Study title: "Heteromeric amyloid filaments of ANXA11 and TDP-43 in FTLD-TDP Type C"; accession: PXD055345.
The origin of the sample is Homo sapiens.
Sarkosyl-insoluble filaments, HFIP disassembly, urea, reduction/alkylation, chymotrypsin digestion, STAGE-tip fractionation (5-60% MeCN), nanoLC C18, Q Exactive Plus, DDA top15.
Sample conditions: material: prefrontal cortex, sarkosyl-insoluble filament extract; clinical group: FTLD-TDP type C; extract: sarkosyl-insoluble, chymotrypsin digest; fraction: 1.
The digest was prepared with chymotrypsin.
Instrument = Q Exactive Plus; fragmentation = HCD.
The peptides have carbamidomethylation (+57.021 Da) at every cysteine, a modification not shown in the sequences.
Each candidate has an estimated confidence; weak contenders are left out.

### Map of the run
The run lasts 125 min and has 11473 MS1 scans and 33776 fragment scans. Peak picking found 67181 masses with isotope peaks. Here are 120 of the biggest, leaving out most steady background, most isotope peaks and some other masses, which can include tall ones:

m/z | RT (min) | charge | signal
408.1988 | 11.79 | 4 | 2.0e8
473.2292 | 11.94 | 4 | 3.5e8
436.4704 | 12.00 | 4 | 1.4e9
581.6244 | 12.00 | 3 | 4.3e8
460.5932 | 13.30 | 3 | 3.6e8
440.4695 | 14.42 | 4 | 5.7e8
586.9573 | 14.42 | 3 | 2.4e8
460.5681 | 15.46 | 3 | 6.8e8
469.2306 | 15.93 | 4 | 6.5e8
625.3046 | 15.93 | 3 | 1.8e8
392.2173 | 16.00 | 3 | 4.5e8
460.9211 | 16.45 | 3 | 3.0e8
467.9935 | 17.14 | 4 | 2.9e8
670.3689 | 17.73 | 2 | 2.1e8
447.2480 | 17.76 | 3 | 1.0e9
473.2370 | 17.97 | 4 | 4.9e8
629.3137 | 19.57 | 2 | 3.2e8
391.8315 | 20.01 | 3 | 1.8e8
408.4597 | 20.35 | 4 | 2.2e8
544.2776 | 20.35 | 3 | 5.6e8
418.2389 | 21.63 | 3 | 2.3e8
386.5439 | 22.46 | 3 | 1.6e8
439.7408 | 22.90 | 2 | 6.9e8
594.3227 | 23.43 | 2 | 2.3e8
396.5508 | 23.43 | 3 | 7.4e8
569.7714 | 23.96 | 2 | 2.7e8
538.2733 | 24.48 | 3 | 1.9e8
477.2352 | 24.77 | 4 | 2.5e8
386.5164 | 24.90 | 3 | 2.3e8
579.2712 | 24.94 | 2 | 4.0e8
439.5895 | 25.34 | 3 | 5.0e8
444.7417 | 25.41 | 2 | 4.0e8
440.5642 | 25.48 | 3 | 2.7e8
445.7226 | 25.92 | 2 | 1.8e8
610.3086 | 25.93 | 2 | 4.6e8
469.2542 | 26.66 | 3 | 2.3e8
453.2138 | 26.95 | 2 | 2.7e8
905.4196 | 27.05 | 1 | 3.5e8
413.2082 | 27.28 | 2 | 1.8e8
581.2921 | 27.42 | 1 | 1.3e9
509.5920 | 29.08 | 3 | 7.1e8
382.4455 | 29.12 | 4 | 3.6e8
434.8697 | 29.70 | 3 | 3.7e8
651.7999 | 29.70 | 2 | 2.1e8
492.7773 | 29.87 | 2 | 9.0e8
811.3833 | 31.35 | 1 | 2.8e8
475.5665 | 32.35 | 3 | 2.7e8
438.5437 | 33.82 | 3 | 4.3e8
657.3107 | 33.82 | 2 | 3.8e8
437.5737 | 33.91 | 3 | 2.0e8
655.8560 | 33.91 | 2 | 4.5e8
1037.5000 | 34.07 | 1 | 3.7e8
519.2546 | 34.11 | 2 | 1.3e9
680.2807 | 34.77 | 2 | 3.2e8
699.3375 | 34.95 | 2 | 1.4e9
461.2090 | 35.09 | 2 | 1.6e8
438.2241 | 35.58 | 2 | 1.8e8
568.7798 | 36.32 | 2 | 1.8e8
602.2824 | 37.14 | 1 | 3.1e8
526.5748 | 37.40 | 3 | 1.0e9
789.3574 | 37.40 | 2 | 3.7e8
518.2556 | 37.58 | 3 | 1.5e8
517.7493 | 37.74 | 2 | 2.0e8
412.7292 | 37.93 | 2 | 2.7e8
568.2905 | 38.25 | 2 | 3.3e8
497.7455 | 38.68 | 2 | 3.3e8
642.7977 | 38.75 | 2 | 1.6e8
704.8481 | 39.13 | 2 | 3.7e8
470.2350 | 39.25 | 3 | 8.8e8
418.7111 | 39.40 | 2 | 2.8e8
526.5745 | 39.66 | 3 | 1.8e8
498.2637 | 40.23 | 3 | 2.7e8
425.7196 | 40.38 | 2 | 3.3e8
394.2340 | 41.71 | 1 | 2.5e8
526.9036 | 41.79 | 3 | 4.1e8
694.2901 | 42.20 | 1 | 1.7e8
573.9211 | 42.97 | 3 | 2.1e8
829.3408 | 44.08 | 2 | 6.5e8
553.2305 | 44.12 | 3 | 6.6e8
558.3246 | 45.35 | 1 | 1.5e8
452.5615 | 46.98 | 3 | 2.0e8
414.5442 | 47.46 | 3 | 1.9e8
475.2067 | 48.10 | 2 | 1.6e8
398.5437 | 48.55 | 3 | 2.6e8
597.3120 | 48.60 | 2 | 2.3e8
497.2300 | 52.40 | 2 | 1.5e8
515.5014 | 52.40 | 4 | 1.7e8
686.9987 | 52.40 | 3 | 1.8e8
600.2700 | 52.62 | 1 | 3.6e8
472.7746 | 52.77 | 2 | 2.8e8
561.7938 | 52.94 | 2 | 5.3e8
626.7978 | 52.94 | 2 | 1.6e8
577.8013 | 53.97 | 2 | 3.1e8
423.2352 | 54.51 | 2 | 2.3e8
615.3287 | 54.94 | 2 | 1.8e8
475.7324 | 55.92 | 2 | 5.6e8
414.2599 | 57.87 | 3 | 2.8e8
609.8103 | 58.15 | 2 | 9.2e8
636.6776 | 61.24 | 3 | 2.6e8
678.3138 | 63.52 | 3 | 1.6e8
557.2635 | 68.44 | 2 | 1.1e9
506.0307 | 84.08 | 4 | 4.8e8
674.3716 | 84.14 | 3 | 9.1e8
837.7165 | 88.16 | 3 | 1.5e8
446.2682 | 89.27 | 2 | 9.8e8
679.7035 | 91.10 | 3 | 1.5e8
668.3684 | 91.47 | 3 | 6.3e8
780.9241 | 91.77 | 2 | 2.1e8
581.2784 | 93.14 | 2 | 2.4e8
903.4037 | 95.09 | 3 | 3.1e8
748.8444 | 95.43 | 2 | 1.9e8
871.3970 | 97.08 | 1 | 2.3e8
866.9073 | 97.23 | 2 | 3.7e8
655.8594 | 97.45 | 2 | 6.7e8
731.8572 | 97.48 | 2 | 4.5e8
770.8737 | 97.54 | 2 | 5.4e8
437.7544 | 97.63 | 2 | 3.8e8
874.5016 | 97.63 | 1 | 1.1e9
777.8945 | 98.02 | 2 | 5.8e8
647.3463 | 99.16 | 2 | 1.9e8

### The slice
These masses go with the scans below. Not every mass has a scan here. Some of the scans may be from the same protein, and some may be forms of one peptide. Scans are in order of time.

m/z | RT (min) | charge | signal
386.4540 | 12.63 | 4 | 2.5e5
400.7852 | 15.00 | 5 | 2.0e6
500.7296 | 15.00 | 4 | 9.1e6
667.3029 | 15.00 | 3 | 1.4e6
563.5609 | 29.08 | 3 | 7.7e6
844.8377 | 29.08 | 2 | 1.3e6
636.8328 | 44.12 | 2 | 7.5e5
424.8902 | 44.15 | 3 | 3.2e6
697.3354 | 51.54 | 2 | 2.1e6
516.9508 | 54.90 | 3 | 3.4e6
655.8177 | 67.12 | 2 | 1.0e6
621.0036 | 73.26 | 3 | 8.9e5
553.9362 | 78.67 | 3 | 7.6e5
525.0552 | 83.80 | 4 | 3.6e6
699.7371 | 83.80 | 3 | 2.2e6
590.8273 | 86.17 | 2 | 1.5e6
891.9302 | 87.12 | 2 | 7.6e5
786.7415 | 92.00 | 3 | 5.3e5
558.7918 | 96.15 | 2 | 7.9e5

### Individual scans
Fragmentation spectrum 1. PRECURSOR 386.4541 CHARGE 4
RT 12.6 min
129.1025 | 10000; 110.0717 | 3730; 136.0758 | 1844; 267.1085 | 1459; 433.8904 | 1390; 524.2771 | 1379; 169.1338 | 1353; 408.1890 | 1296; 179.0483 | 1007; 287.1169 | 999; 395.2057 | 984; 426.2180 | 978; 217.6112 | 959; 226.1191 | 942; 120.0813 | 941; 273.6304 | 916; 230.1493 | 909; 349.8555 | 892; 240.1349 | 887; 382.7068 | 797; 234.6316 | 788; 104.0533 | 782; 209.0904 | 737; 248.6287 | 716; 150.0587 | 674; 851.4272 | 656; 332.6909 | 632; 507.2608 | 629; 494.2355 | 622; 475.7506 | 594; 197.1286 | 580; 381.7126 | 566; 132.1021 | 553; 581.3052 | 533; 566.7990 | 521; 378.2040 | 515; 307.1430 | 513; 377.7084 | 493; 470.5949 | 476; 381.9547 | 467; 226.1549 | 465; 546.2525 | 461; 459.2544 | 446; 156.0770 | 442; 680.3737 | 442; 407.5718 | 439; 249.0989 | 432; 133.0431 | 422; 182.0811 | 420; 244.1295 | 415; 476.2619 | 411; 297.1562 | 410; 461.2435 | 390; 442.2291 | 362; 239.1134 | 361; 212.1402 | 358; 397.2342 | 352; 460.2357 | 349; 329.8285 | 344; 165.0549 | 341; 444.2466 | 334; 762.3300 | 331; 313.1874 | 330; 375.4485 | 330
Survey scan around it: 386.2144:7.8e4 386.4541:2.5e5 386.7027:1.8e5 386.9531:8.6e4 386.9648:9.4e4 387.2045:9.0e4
Suggested sequence: HEKTPVSEKVTKC
Posterior probability: 99%
Not ruled out: none close
From: Albumin (ALB, P02769, Bos taurus), a common contaminant
Peak identities: 179.0483 is y1+, 307.1430 is y2+, 408.1890 is y3+, 507.2608 is y4+, 382.7068 is y6++, 851.4272 is y7+, 426.2180 is y7++, 475.7506 is y8++, 524.2771 is y9++, 349.8555 is y9+++, 267.1085 is b2+, 395.2057 is b3+, 248.6287 is b4++, 297.1562 is b5++, 249.0989 is b2-H2O+, 239.1134 is a2+, 381.9547 is precursor-H2O++++, 444.2466 is internal VSEK, 110.0717 is immonium H, 133.0431 is immonium C(cam)

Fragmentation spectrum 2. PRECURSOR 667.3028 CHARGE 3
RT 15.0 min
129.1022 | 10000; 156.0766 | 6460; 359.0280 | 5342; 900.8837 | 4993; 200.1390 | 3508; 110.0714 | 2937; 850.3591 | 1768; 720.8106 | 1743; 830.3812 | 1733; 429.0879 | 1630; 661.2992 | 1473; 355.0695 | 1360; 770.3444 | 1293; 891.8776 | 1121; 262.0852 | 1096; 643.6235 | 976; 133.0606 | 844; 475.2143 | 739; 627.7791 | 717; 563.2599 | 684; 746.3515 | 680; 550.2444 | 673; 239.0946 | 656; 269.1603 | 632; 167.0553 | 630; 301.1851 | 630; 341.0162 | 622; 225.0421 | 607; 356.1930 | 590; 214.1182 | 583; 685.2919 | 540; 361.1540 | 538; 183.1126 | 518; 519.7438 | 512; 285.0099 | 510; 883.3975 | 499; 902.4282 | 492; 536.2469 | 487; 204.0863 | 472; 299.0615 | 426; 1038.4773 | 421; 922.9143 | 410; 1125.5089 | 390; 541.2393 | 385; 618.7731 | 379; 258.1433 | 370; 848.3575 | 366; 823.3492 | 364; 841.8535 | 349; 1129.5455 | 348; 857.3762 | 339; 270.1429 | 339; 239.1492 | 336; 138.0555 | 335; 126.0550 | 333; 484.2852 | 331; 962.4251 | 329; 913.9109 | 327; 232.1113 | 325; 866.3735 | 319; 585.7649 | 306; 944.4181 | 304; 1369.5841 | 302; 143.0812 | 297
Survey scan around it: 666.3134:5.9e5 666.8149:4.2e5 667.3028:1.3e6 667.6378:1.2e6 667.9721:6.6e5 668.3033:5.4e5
Suggested sequence: AKTCVADESHAGCEKSLH
Posterior probability: 99%
Not ruled out: none close
From: Albumin (ALB, P02769, Bos taurus), a common contaminant
Peak identities: 156.0766 is y1+, 269.1603 is y2+, 356.1930 is y3+, 484.2852 is y4+, 830.3812 is y7+, 1038.4773 is y9+, 519.7438 is y9++, 1125.5089 is y10+, 563.2599 is y10++, 627.7791 is y11++, 1369.5841 is y12+, 685.2919 is y12++, 720.8106 is y13++, 770.3444 is y14++, 850.3591 is y15++, 900.8837 is y16++, 643.6235 is y17+++, 200.1390 is b2+, 301.1851 is b3+, 746.3515 is b7+, 962.4251 is b9+, 550.2444 is b10++, 585.7649 is b11++, 866.3735 is b16++, 922.9143 is b17++, 618.7731 is y11-H2O++, 841.8535 is y15-NH3++, 891.8776 is y16-H2O++, 183.1126 is b2-NH3+, 857.3762 is b8-H2O+, 944.4181 is b9-H2O+, 541.2393 is b10-H2O++, 913.9109 is b17-H2O++, 661.2992 is precursor-H2O+++, 258.1433 is internal EK, 262.0852 is internal TC, 361.1540 is internal TCV, 110.0714 is immonium H

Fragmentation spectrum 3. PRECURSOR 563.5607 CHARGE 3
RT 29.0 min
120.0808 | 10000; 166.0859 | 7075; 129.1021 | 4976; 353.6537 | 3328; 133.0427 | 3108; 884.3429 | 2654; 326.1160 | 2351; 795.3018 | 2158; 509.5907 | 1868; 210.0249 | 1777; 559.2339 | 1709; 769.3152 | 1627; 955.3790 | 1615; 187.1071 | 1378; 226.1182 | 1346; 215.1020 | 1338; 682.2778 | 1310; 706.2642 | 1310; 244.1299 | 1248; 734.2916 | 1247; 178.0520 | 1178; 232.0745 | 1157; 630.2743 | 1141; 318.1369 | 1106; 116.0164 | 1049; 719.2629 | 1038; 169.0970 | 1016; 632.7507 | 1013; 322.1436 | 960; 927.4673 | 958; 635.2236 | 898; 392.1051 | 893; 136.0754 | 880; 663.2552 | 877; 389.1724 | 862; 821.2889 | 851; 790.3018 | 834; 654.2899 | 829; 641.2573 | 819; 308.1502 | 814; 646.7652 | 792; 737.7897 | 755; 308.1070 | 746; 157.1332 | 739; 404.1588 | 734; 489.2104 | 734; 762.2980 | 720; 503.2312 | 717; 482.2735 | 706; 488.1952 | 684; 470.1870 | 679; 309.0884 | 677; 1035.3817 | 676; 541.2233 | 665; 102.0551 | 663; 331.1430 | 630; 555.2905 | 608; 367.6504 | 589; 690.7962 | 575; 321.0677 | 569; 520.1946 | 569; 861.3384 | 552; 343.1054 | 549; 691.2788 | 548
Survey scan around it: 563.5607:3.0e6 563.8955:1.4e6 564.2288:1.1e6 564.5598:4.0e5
Suggested sequence: VDKCCAADDKEACF
Posterior probability: 99%
Not ruled out: none close
From: Albumin (ALB, P02769, Bos taurus), a common contaminant
Peak identities: 166.0859 is y1+, 326.1160 is y2+, 654.2899 is y5+, 769.3152 is y6+, 884.3429 is y7+, 955.3790 is y8+, 737.7897 is y12++, 795.3018 is y13++, 215.1020 is b2+, 503.2312 is b4+, 663.2552 is b5+, 734.2916 is b6+, 367.6504 is b6++, 1035.3817 is b9+, 646.7652 is b11++, 682.2778 is b12++, 762.2980 is b13++, 308.1070 is y2-H2O+, 187.1071 is a2+, 232.0745 is internal CA, 244.1299 is internal DK, 321.0677 is internal CC, 392.1051 is internal CCA, 404.1588 is internal DKC, 488.1952 is internal DDKE, 489.2104 is internal KEAC, 102.0551 is immonium E, 120.0808 is immonium F, 133.0427 is immonium C(cam)

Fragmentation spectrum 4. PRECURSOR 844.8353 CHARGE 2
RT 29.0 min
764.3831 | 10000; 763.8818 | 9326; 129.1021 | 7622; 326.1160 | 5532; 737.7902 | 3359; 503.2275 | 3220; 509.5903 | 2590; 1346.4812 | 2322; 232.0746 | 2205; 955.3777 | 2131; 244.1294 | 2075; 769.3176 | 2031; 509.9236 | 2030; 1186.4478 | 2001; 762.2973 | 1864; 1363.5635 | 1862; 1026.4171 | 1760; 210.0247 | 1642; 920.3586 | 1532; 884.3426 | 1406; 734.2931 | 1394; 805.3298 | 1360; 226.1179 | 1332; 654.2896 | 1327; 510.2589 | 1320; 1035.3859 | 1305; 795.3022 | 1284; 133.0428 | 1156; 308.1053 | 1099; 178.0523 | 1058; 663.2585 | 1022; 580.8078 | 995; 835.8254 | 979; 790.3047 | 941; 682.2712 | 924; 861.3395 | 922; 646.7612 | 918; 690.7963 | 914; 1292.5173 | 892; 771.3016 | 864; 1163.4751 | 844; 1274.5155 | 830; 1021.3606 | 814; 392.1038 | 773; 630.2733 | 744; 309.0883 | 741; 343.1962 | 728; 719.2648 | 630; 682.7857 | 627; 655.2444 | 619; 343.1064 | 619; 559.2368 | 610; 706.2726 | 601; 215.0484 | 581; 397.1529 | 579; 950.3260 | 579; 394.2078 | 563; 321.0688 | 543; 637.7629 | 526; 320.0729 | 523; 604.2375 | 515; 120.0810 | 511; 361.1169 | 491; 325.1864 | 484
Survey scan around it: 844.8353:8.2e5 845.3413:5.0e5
The same neutral mass as scan 3, in a different charge state and at about the same time. The peaks in common include that scan's b13++, y2+, y5+, y6+, y7+, y8+, y12++ and y13++.
Suggested sequence: VDKCCAADDKEACF
Posterior probability: 99%
Not ruled out: none close
From: Albumin (ALB, P02769, Bos taurus), a common contaminant
Peak identities: 326.1160 is y2+, 397.1529 is y3+, 654.2896 is y5+, 769.3176 is y6+, 884.3426 is y7+, 955.3777 is y8+, 1026.4171 is y9+, 1186.4478 is y10+, 1346.4812 is y11+, 737.7902 is y12++, 795.3022 is y13++, 343.1962 is b3+, 503.2275 is b4+, 663.2585 is b5+, 734.2931 is b6+, 805.3298 is b7+, 920.3586 is b8+, 1035.3859 is b9+, 1163.4751 is b10+, 1292.5173 is b11+, 646.7612 is b11++, 1363.5635 is b12+, 762.2973 is b13++, 308.1053 is y2-H2O+, 325.1864 is b3-H2O+, 1274.5155 is b11-H2O+, 637.7629 is b11-H2O++, 835.8254 is precursor-H2O++, 232.0746 is internal CA, 244.1294 is internal DK, 321.0688 is internal CC, 343.1064 is internal EAC-H2O, 361.1169 is internal EAC, 392.1038 is internal CCA, 120.0810 is immonium F, 133.0428 is immonium C(cam)

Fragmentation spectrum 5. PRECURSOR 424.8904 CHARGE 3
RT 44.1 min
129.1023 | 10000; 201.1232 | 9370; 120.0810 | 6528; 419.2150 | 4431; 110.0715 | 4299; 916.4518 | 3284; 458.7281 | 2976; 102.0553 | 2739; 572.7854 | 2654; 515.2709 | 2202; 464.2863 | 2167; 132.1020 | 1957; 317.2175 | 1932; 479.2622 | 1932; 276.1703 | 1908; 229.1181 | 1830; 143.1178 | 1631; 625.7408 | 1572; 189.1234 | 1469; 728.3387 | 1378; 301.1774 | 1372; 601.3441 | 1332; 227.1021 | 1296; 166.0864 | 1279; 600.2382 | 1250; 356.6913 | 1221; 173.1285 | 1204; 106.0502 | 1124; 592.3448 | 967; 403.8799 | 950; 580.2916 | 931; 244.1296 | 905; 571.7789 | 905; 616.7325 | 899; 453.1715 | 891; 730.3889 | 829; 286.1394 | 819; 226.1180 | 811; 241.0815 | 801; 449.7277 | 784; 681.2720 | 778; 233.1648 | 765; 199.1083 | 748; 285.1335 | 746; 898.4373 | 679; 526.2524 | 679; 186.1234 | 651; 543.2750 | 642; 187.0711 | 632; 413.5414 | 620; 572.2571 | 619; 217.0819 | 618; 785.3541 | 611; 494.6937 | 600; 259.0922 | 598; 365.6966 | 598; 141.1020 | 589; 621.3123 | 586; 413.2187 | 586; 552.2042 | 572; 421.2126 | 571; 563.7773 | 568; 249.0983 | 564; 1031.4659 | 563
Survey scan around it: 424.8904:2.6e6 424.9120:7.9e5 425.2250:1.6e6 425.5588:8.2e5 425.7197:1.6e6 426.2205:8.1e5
Suggested sequence: KDLGEEHFKGL
Posterior probability: 99%
Not ruled out: none close
From: Albumin (ALB, P02769, Bos taurus), a common contaminant
Peak identities: 132.1020 is y1+, 189.1234 is y2+, 317.2175 is y3+, 464.2863 is y4+, 601.3441 is y5+, 301.1774 is y5++, 730.3889 is y6+, 365.6966 is y6++, 916.4518 is y8+, 458.7281 is y8++, 515.2709 is y9++, 572.7854 is y10++, 244.1296 is b2+, 543.2750 is b5+, 356.6913 is y6-H2O++, 421.2126 is y7-H2O++, 898.4373 is y8-H2O+, 449.7277 is y8-H2O++, 563.7773 is y10-H2O++, 226.1180 is b2-H2O+, 227.1021 is b2-NH3+, 199.1083 is b4-NH3++, 526.2524 is b5-NH3+, 419.2150 is precursor-NH3+++, 186.1234 is internal KG, 187.0711 is internal GE, 201.1232 is internal DL-CO, 229.1181 is internal DL, 241.0815 is internal EE-H2O, 259.0922 is internal EE, 276.1703 is internal FK, 285.1335 is internal HF, 286.1394 is internal DLG, 453.1715 is internal GEEH, 102.0553 is immonium E, 110.0715 is immonium H, 120.0810 is immonium F

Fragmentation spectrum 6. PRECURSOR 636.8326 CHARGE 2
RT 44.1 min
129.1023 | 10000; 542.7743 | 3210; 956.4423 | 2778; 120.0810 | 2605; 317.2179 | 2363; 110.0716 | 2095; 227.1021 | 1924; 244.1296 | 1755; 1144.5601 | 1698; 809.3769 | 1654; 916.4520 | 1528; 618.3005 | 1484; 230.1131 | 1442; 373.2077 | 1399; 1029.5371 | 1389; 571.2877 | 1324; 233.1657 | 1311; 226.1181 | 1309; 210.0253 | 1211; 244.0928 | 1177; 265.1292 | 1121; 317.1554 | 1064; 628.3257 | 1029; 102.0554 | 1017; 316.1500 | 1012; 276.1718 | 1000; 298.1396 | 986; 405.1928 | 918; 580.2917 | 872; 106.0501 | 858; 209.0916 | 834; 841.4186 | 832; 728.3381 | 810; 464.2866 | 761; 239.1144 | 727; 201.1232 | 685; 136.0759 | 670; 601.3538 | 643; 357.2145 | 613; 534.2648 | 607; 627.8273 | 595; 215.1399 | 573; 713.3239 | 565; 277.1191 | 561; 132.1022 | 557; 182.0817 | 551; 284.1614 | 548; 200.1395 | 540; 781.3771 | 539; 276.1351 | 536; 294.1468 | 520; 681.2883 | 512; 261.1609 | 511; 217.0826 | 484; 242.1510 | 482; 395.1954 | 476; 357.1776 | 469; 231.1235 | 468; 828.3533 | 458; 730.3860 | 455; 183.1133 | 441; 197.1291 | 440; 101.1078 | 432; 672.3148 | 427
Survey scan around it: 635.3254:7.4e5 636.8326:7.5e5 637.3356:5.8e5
The same neutral mass as scan 5, at another charge and at about the same time. The peaks in common include that scan's b2+, y1+, y3+, y4+, y5+, y6+ and y8+.
Suggested sequence: KDLGEEHFKGL
Posterior probability: 99%
Not ruled out: none close
From: Albumin (ALB, P02769, Bos taurus), a common contaminant
Peak identities: 132.1022 is y1+, 317.2179 is y3+, 464.2866 is y4+, 601.3538 is y5+, 730.3860 is y6+, 916.4520 is y8+, 1029.5371 is y9+, 1144.5601 is y10+, 244.1296 is b2+, 357.2145 is b3+, 672.3148 is b6+, 809.3769 is b7+, 405.1928 is b7++, 956.4423 is b8+, 542.7743 is b9++, 571.2877 is b10++, 841.4186 is y7-H2O+, 226.1181 is b2-H2O+, 227.1021 is b2-NH3+, 534.2648 is b9-NH3++, 101.1078 is a1+, 627.8273 is precursor-H2O++, 628.3257 is precursor-NH3++, 276.1718 is internal FK, 102.0554 is immonium E, 110.0716 is immonium H, 120.0810 is immonium F

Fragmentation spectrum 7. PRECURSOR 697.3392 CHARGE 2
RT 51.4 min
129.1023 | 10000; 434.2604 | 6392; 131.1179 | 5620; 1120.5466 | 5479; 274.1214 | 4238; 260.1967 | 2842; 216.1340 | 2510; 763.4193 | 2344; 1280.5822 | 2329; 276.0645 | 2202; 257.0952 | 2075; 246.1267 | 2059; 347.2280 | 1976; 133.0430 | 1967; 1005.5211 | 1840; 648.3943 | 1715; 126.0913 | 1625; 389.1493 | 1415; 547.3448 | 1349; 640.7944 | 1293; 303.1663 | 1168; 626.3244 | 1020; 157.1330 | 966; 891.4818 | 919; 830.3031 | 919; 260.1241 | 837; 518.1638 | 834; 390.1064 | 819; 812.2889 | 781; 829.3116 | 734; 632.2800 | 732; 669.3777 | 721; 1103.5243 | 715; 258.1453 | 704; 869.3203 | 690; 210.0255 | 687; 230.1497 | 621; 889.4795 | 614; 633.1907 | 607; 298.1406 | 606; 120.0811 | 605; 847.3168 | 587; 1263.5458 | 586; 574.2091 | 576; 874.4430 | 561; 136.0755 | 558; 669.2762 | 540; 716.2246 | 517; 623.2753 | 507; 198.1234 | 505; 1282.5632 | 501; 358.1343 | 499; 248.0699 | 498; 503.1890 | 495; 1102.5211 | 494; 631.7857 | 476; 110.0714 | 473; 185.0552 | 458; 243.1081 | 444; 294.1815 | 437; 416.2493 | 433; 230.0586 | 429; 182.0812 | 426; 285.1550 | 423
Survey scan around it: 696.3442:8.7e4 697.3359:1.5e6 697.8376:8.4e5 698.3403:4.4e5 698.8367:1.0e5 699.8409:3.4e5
Suggested sequence: ICDNQDTISSKL
Posterior probability: 90%
Not ruled out: none close
From: Albumin (ALB, P02769, Bos taurus), a common contaminant
Peak identities: 260.1967 is y2+, 347.2280 is y3+, 434.2604 is y4+, 547.3448 is y5+, 648.3943 is y6+, 763.4193 is y7+, 891.4818 is y8+, 1005.5211 is y9+, 1120.5466 is y10+, 1280.5822 is y11+, 640.7944 is y11++, 274.1214 is b2+, 389.1493 is b3+, 503.1890 is b4+, 847.3168 is b7+, 631.7857 is b11++, 416.2493 is y4-H2O+, 874.4430 is y8-NH3+, 1103.5243 is y10-NH3+, 1263.5458 is y11-NH3+, 632.2800 is y11-NH3++, 829.3116 is b7-H2O+, 830.3031 is b7-NH3+, 623.2753 is b11-NH3++, 246.1267 is a2+, 198.1234 is internal SK-H2O, 216.1340 is internal SK, 243.1081 is internal NQ, 248.0699 is internal CD-CO, 276.0645 is internal CD, 285.1550 is internal SSK-H2O, 303.1663 is internal SSK, 358.1343 is internal DNQ, 390.1064 is internal CDN, 518.1638 is internal CDNQ, 133.0430 is immonium C(cam)

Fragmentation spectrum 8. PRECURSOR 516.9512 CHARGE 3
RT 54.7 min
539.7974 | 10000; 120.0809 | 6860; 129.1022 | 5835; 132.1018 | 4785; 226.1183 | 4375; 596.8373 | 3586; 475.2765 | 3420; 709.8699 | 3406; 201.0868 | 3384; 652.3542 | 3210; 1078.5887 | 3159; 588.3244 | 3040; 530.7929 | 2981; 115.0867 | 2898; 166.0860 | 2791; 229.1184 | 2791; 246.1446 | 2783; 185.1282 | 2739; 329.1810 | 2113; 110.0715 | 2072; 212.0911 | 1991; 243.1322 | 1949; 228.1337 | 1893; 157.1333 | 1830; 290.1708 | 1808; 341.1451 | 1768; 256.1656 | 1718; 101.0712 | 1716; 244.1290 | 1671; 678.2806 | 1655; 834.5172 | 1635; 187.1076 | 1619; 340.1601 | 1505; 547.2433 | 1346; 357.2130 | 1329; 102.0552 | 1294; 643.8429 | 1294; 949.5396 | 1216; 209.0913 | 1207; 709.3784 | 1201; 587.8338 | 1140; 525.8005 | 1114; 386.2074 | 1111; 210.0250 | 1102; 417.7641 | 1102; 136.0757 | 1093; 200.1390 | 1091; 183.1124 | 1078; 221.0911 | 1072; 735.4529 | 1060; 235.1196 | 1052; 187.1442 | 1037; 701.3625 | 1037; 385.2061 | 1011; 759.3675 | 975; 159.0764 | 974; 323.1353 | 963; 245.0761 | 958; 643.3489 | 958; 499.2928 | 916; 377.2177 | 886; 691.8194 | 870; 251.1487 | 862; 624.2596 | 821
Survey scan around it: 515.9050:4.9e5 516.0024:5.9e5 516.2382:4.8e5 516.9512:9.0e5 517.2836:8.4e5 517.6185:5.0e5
Suggested sequence: DKLKHLVDEPQNL
Posterior probability: 99%
Not ruled out: none close
From: Albumin (ALB, P02769, Bos taurus), a common contaminant
Peak identities: 132.1018 is y1+, 246.1446 is y2+, 244.1290 is b2+, 357.2130 is b3+, 735.4529 is b6+, 834.5172 is b7+, 417.7641 is b7++, 949.5396 is b8+, 475.2765 is b8++, 1078.5887 is b9+, 539.7974 is b9++, 588.3244 is b10++, 652.3542 is b11++, 709.3784 is b12++, 228.1337 is y2-H2O+, 229.1184 is y2-NH3+, 226.1183 is b2-H2O+, 530.7929 is b9-H2O++, 643.3489 is b11-H2O++, 643.8429 is b11-NH3++, 245.0761 is internal DE, 251.1487 is internal HL, 340.1601 is internal PQN, 101.0712 is immonium Q, 102.0552 is immonium E, 110.0715 is immonium H

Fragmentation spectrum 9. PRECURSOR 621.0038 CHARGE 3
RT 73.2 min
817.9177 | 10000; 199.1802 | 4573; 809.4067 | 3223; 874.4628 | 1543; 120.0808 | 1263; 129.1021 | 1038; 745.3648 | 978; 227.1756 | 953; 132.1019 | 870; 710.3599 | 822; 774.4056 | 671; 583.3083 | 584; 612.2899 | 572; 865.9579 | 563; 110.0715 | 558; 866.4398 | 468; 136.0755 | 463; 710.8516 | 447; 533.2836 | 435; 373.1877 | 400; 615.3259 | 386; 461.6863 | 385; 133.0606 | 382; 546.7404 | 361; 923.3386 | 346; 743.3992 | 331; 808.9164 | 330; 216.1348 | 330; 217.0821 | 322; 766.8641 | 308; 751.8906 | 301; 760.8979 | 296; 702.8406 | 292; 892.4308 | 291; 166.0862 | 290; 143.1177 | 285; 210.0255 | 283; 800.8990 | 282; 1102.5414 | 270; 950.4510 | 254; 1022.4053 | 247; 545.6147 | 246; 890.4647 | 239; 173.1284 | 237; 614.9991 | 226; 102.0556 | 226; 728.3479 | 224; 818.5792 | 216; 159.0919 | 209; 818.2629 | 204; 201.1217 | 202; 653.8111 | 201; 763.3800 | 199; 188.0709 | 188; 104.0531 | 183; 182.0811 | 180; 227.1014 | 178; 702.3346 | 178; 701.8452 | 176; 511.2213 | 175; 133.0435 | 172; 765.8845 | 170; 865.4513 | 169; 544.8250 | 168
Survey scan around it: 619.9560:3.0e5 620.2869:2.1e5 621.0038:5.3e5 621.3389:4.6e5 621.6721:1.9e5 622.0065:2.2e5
Suggested sequence: LISKIREEFPDRIMN
Posterior probability: 99%
Not ruled out: none close
From: Tubulin beta-4A chain (TUBB4A, P04350) (or a close relative)
Peak identities: 133.0606 is y1+, 533.2836 is y4+, 745.3648 is y6+, 373.1877 is y6++, 892.4308 is y7+, 653.8111 is y10++, 710.3599 is y11++, 774.4056 is y12++, 817.9177 is y13++, 545.6147 is y13+++, 874.4628 is y14++, 583.3083 is y14+++, 227.1756 is b2+, 728.3479 is y6-NH3+, 701.8452 is y11-NH3++, 765.8845 is y12-NH3++, 808.9164 is y13-H2O++, 809.4067 is y13-NH3++, 865.4513 is y14-H2O++, 865.9579 is y14-NH3++, 199.1802 is a2+, 614.9991 is precursor-H2O+++, 615.3259 is precursor-NH3+++, 173.1284 is internal IS-CO, 201.1217 is internal IS, 216.1348 is internal SK, 102.0556 is immonium E, 104.0531 is immonium M, 120.0808 is immonium F

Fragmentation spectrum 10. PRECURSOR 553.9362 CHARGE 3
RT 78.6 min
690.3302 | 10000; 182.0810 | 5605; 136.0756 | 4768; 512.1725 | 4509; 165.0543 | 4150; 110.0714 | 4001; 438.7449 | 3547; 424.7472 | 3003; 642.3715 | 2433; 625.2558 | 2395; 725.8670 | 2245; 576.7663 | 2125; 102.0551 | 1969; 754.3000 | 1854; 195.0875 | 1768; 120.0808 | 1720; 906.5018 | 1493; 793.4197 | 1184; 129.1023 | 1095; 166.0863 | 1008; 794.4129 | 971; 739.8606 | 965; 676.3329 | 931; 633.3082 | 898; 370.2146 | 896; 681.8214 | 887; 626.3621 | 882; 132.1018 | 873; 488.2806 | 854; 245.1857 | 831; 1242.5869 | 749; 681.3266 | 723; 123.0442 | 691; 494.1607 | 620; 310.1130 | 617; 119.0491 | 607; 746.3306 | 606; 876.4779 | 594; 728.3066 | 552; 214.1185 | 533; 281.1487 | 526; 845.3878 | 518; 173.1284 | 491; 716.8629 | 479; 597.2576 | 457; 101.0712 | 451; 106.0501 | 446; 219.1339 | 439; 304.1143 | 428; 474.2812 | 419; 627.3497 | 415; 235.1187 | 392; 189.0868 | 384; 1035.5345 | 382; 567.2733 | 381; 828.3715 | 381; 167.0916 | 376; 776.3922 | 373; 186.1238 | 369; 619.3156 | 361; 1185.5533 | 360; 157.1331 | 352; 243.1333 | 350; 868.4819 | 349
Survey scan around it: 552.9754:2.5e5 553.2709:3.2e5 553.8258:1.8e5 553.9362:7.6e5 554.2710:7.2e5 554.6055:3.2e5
Suggested sequence: HGDSDLQ[Deamidated]LERINVY
Posterior probability: 99%
Not ruled out: none close
From: Tubulin beta-4A chain (TUBB4A, P04350) (or a close relative)
Peak identities: 182.0810 is y1+, 281.1487 is y2+, 793.4197 is y6+, 906.5018 is y7+, 195.0875 is b2+, 310.1130 is b3+, 512.1725 is b5+, 625.2558 is b6+, 754.3000 is b7+, 576.7663 is b10++, 633.3082 is b11++, 690.3302 is b12++, 739.8606 is b13++, 776.3922 is y6-NH3+, 494.1607 is b5-H2O+, 681.3266 is b12-H2O++, 681.8214 is b12-NH3++, 167.0916 is a2+, 597.2576 is a6+, 186.1238 is internal NV-CO, 214.1185 is internal NV, 243.1333 is internal LQ[Deamidated], 102.0551 is immonium E, 110.0714 is immonium H, 136.0756 is immonium Y

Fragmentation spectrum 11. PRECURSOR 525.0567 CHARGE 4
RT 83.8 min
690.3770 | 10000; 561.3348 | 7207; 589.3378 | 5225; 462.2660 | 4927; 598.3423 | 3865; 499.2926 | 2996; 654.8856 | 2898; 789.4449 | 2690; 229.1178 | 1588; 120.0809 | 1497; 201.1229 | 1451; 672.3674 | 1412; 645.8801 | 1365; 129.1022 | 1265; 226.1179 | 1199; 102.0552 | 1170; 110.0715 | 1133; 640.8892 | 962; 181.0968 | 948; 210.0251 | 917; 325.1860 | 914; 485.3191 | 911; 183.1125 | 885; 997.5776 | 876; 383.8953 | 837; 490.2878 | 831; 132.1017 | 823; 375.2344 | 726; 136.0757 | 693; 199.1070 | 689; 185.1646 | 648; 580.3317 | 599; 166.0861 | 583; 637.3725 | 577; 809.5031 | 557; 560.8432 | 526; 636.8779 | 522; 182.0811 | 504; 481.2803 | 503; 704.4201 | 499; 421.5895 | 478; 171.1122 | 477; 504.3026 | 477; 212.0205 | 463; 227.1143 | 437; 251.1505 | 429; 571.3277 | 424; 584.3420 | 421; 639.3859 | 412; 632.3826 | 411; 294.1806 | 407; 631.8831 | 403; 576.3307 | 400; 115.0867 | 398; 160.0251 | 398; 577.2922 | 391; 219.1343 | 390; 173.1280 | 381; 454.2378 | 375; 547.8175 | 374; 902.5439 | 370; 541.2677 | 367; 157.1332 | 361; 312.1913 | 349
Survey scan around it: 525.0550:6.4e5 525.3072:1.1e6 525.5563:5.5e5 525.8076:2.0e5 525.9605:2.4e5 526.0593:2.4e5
Suggested sequence: TRKVPQVSTPTLVEVSRSL
Posterior probability: 99%
Not ruled out: none close
From: Albumin (ALB, P02769, Bos taurus), a common contaminant
Peak identities: 132.1017 is y1+, 219.1343 is y2+, 375.2344 is y3+, 462.2660 is y4+, 561.3348 is y5+, 690.3770 is y6+, 789.4449 is y7+, 485.3191 is b4+, 809.5031 is b7+, 997.5776 is b9+, 499.2926 is b9++, 547.8175 is b10++, 598.3423 is b11++, 654.8856 is b12++, 704.4201 is b13++, 201.1229 is y2-H2O+, 672.3674 is y6-H2O+, 490.2878 is b9-H2O++, 589.3378 is b11-H2O++, 645.8801 is b12-H2O++, 171.1122 is internal TP-CO, 181.0968 is internal TP-H2O, 199.1070 is internal TP, 226.1179 is internal PQ, 229.1178 is internal VE, 294.1806 is internal PTL-H2O, 312.1913 is internal PTL, 325.1860 is internal VPQ, 102.0552 is immonium E

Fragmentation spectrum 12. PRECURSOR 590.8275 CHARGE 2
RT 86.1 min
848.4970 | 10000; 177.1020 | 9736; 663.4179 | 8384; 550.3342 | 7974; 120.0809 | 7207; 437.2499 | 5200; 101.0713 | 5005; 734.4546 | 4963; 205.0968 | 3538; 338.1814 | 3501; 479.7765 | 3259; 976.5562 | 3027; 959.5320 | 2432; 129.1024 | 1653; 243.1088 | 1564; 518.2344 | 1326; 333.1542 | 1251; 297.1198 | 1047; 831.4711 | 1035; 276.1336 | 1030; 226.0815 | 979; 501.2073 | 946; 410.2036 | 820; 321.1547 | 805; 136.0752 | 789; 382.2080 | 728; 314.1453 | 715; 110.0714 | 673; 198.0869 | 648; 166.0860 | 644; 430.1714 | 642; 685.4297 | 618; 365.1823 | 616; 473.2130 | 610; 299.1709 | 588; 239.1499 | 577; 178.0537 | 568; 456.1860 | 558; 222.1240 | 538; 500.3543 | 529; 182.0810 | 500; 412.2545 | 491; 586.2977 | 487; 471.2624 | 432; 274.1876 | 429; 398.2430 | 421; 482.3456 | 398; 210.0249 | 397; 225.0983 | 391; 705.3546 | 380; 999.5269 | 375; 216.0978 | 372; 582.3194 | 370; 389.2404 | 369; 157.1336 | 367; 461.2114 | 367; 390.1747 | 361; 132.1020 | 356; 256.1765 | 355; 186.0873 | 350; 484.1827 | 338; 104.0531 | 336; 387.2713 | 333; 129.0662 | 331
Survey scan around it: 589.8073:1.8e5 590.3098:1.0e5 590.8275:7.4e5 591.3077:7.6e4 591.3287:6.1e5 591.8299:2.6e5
Suggested sequence: GFQNALIVRY
Posterior probability: 99%
Not ruled out: none close
From: Albumin (ALB, P02769, Bos taurus), a common contaminant
Peak identities: 182.0810 is y1+, 338.1814 is y2+, 437.2499 is y3+, 550.3342 is y4+, 663.4179 is y5+, 734.4546 is y6+, 848.4970 is y7+, 976.5562 is y8+, 205.0968 is b2+, 333.1542 is b3+, 518.2344 is b5+, 321.1547 is y2-NH3+, 831.4711 is y7-NH3+, 959.5320 is y8-NH3+, 430.1714 is b4-NH3+, 501.2073 is b5-NH3+, 177.1020 is a2+, 186.0873 is internal NA, 243.1088 is internal QN, 256.1765 is internal VR, 276.1336 is internal FQ, 299.1709 is internal NAL, 314.1453 is internal QNA, 390.1747 is internal FQN, 412.2545 is internal NALI, 461.2114 is internal FQNA, 482.3456 is internal LIVR, 101.0713 is immonium Q, 120.0809 is immonium F, 136.0752 is immonium Y

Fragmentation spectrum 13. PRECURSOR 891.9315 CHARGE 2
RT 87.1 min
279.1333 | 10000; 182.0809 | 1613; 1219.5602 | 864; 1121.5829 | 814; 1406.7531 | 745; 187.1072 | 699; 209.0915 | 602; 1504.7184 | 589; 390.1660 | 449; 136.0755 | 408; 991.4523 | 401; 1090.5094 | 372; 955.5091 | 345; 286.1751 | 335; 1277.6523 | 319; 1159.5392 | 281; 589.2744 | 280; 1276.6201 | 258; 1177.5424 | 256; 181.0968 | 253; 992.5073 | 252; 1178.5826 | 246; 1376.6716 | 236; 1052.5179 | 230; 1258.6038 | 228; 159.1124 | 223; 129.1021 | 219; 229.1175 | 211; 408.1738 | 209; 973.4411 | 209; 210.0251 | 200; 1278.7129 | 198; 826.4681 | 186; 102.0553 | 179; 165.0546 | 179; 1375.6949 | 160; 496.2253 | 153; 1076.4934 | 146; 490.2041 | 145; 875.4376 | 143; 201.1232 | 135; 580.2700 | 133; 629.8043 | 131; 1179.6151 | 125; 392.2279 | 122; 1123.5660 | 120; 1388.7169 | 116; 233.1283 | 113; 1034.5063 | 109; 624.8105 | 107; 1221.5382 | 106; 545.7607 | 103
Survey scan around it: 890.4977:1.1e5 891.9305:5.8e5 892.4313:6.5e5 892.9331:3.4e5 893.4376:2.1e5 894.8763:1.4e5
Suggested sequence: SVVPS[Phospho]PKVSDTVVEPY
Posterior probability: 60%
Not ruled out: SVVPSPKVS[Phospho]DTVVEPY - 25%
Positional isomers that this scan does not fully resolve.
From: Tubulin beta-4A chain (TUBB4A, P04350) (or a close relative), if the peptide is right
Peak identities under the best match: 182.0809 is y1+, 279.1333 is y2+, 408.1738 is y3+, 187.1072 is b2+, 286.1751 is b3+, 1076.4934 is b10+, 1177.5424 is b11+, 589.2744 is b11++, 1276.6201 is b12+, 1375.6949 is b13+, 1504.7184 is b14+, 390.1660 is y3-H2O+, 1159.5392 is b11-H2O+, 580.2700 is b11-H2O++, 1258.6038 is b12-H2O+, 629.8043 is b12-H2O++, 1406.7531 is b14-H3PO4+, 159.1124 is a2+, 201.1232 is internal TV, 229.1175 is internal VE, 490.2041 is internal PS[Phospho]PK, 102.0553 is immonium E, 136.0755 is immonium Y

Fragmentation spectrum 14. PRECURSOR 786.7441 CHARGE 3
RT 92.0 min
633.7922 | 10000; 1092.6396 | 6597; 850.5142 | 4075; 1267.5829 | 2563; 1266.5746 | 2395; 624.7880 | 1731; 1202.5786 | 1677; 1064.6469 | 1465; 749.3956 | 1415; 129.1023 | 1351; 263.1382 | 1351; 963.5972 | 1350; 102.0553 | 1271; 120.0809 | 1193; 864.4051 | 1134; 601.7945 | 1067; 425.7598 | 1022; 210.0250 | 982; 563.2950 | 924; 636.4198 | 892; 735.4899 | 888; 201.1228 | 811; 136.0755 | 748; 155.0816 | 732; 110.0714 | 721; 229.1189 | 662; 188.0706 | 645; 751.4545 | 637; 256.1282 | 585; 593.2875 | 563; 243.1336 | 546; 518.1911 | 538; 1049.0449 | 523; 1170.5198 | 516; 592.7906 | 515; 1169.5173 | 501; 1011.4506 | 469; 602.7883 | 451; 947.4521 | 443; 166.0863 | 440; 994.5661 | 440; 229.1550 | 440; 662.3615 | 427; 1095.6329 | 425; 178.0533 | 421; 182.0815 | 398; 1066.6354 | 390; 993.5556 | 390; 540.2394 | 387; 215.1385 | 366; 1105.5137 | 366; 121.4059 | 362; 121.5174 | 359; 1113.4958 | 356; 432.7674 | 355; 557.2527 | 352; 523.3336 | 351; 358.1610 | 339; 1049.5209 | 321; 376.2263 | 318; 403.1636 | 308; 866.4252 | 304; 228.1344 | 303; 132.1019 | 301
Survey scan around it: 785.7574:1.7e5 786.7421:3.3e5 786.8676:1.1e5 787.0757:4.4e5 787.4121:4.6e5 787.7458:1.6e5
Suggested sequence: VPRAVLVDLEPGTM[Oxidation]DSVRSGPF
Posterior probability: 99%
Not ruled out: none close
From: Tubulin beta-4A chain (TUBB4A, P04350) (or a close relative)
Peak identities: 166.0863 is y1+, 263.1382 is y2+, 563.2950 is y5+, 662.3615 is y6+, 749.3956 is y7+, 1011.4506 is y9+, 1169.5173 is y11+, 1266.5746 is y12+, 633.7922 is y12++, 523.3336 is b5+, 636.4198 is b6+, 735.4899 is b7+, 850.5142 is b8+, 425.7598 is b8++, 963.5972 is b9+, 1092.6396 is b10+, 947.4521 is y9-CH4SO+, 1202.5786 is y12-CH4SO+, 601.7945 is y12-CH4SO++, 624.7880 is y12-H2O++, 1064.6469 is a10+, 155.0816 is internal PG, 201.1228 is internal DL-CO, 215.1385 is internal LE-CO, 229.1189 is internal DL, 243.1336 is internal LE, 256.1282 is internal PGT, 358.1610 is internal DLE, 403.1636 is internal PGTM[Oxidation], 518.1911 is internal PGTM[Oxidation]D, 102.0553 is immonium E, 120.0809 is immonium F, 1170.5198 is y11+ isotope, 1267.5829 is y12+ isotope

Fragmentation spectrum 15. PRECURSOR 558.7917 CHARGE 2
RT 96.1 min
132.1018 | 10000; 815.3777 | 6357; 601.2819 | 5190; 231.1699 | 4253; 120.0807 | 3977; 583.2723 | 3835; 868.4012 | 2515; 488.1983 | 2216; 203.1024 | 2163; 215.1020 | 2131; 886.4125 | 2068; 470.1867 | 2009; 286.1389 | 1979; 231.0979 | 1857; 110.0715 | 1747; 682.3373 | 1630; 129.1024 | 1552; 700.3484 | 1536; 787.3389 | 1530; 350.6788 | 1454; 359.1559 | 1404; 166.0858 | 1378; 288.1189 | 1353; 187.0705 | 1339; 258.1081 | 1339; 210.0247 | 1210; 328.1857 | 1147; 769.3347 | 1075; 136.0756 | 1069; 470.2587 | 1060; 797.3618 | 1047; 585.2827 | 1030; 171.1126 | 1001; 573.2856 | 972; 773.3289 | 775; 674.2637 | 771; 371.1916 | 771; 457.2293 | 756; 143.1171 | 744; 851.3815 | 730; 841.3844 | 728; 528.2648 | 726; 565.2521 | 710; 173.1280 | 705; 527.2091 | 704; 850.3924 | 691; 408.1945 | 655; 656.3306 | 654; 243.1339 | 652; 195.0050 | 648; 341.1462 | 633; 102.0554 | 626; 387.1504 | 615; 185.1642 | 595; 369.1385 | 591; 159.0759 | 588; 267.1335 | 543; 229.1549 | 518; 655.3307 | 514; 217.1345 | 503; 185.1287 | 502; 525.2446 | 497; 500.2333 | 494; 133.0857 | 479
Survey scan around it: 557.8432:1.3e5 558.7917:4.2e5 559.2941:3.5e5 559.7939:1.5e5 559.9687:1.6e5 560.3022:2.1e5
Suggested sequence: TEGAELVDAVL
Posterior probability: 99%
Not ruled out: none close
From: Tubulin beta-4A chain (TUBB4A, P04350) (or a close relative)
Peak identities: 132.1018 is y1+, 231.1699 is y2+, 231.0979 is b2+, 288.1189 is b3+, 359.1559 is b4+, 488.1983 is b5+, 601.2819 is b6+, 700.3484 is b7+, 815.3777 is b8+, 886.4125 is b9+, 341.1462 is b4-H2O+, 470.1867 is b5-H2O+, 583.2723 is b6-H2O+, 682.3373 is b7-H2O+, 797.3618 is b8-H2O+, 868.4012 is b9-H2O+, 203.1024 is a2+, 573.2856 is a6+, 143.1171 is internal AV-CO, 159.0759 is internal EG-CO, 171.1126 is internal AV, 187.0705 is internal EG, 215.1020 is internal VD, 243.1339 is internal EL, 258.1081 is internal EGA, 286.1389 is internal VDA, 328.1857 is internal LVD, 371.1916 is internal GAEL, 387.1504 is internal EGAE, 457.2293 is internal ELVD, 102.0554 is immonium E

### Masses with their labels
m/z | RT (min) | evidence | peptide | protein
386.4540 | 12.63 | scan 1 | HEKTPVSEKVTKC | ALB of Bos taurus, a contaminant
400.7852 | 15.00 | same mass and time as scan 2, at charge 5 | AKTCVADESHAGCEKSLH | ALB of Bos taurus, a contaminant
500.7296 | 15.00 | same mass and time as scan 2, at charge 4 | AKTCVADESHAGCEKSLH | ALB of Bos taurus, a contaminant
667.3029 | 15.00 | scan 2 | AKTCVADESHAGCEKSLH | ALB of Bos taurus, a contaminant
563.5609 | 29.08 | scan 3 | VDKCCAADDKEACF | ALB of Bos taurus, a contaminant
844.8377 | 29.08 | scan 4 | VDKCCAADDKEACF | ALB of Bos taurus, a contaminant
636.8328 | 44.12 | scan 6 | KDLGEEHFKGL | ALB of Bos taurus, a contaminant
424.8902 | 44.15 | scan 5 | KDLGEEHFKGL | ALB of Bos taurus, a contaminant
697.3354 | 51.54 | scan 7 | ICDNQDTISSKL | ALB of Bos taurus, a contaminant
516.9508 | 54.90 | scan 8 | DKLKHLVDEPQNL | ALB of Bos taurus, a contaminant
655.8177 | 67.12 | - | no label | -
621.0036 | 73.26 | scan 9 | LISKIREEFPDRIMN | TUBB4A (or a close relative)
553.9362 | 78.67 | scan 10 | HGDSDLQ[Deamidated]LERINVY | TUBB4A (or a close relative)
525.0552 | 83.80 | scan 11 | TRKVPQVSTPTLVEVSRSL | ALB of Bos taurus, a contaminant
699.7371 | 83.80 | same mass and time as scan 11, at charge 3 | TRKVPQVSTPTLVEVSRSL | ALB of Bos taurus, a contaminant
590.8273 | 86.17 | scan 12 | GFQNALIVRY | ALB of Bos taurus, a contaminant
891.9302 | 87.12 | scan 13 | SVVPS[Phospho]PKVSDTVVEPY (uncertain) | TUBB4A (or a close relative), if the peptide is right
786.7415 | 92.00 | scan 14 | VPRAVLVDLEPGTM[Oxidation]DSVRSGPF | TUBB4A (or a close relative)
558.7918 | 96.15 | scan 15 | TEGAELVDAVL | TUBB4A (or a close relative)

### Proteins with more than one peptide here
- Scans 1, 2, 3, 4, 5, 6, 7, 8, 11 and 12: 8 peptides of Albumin (ALB, P02769, Bos taurus), a common contaminant. These scans cover residues 36-46, 74-91, 287-298, 398-410, 425-453, 487-499 and 578-591 of its 607 residues.
- Scans 9, 10, 14 and 15: 4 peptides of Tubulin beta-4A chain (TUBB4A, P04350). These scans cover residues 37-50, 60-81, 107-117 and 151-165 of its 444 residues. Each could also come from a close relative. Scan 13 may belong here too.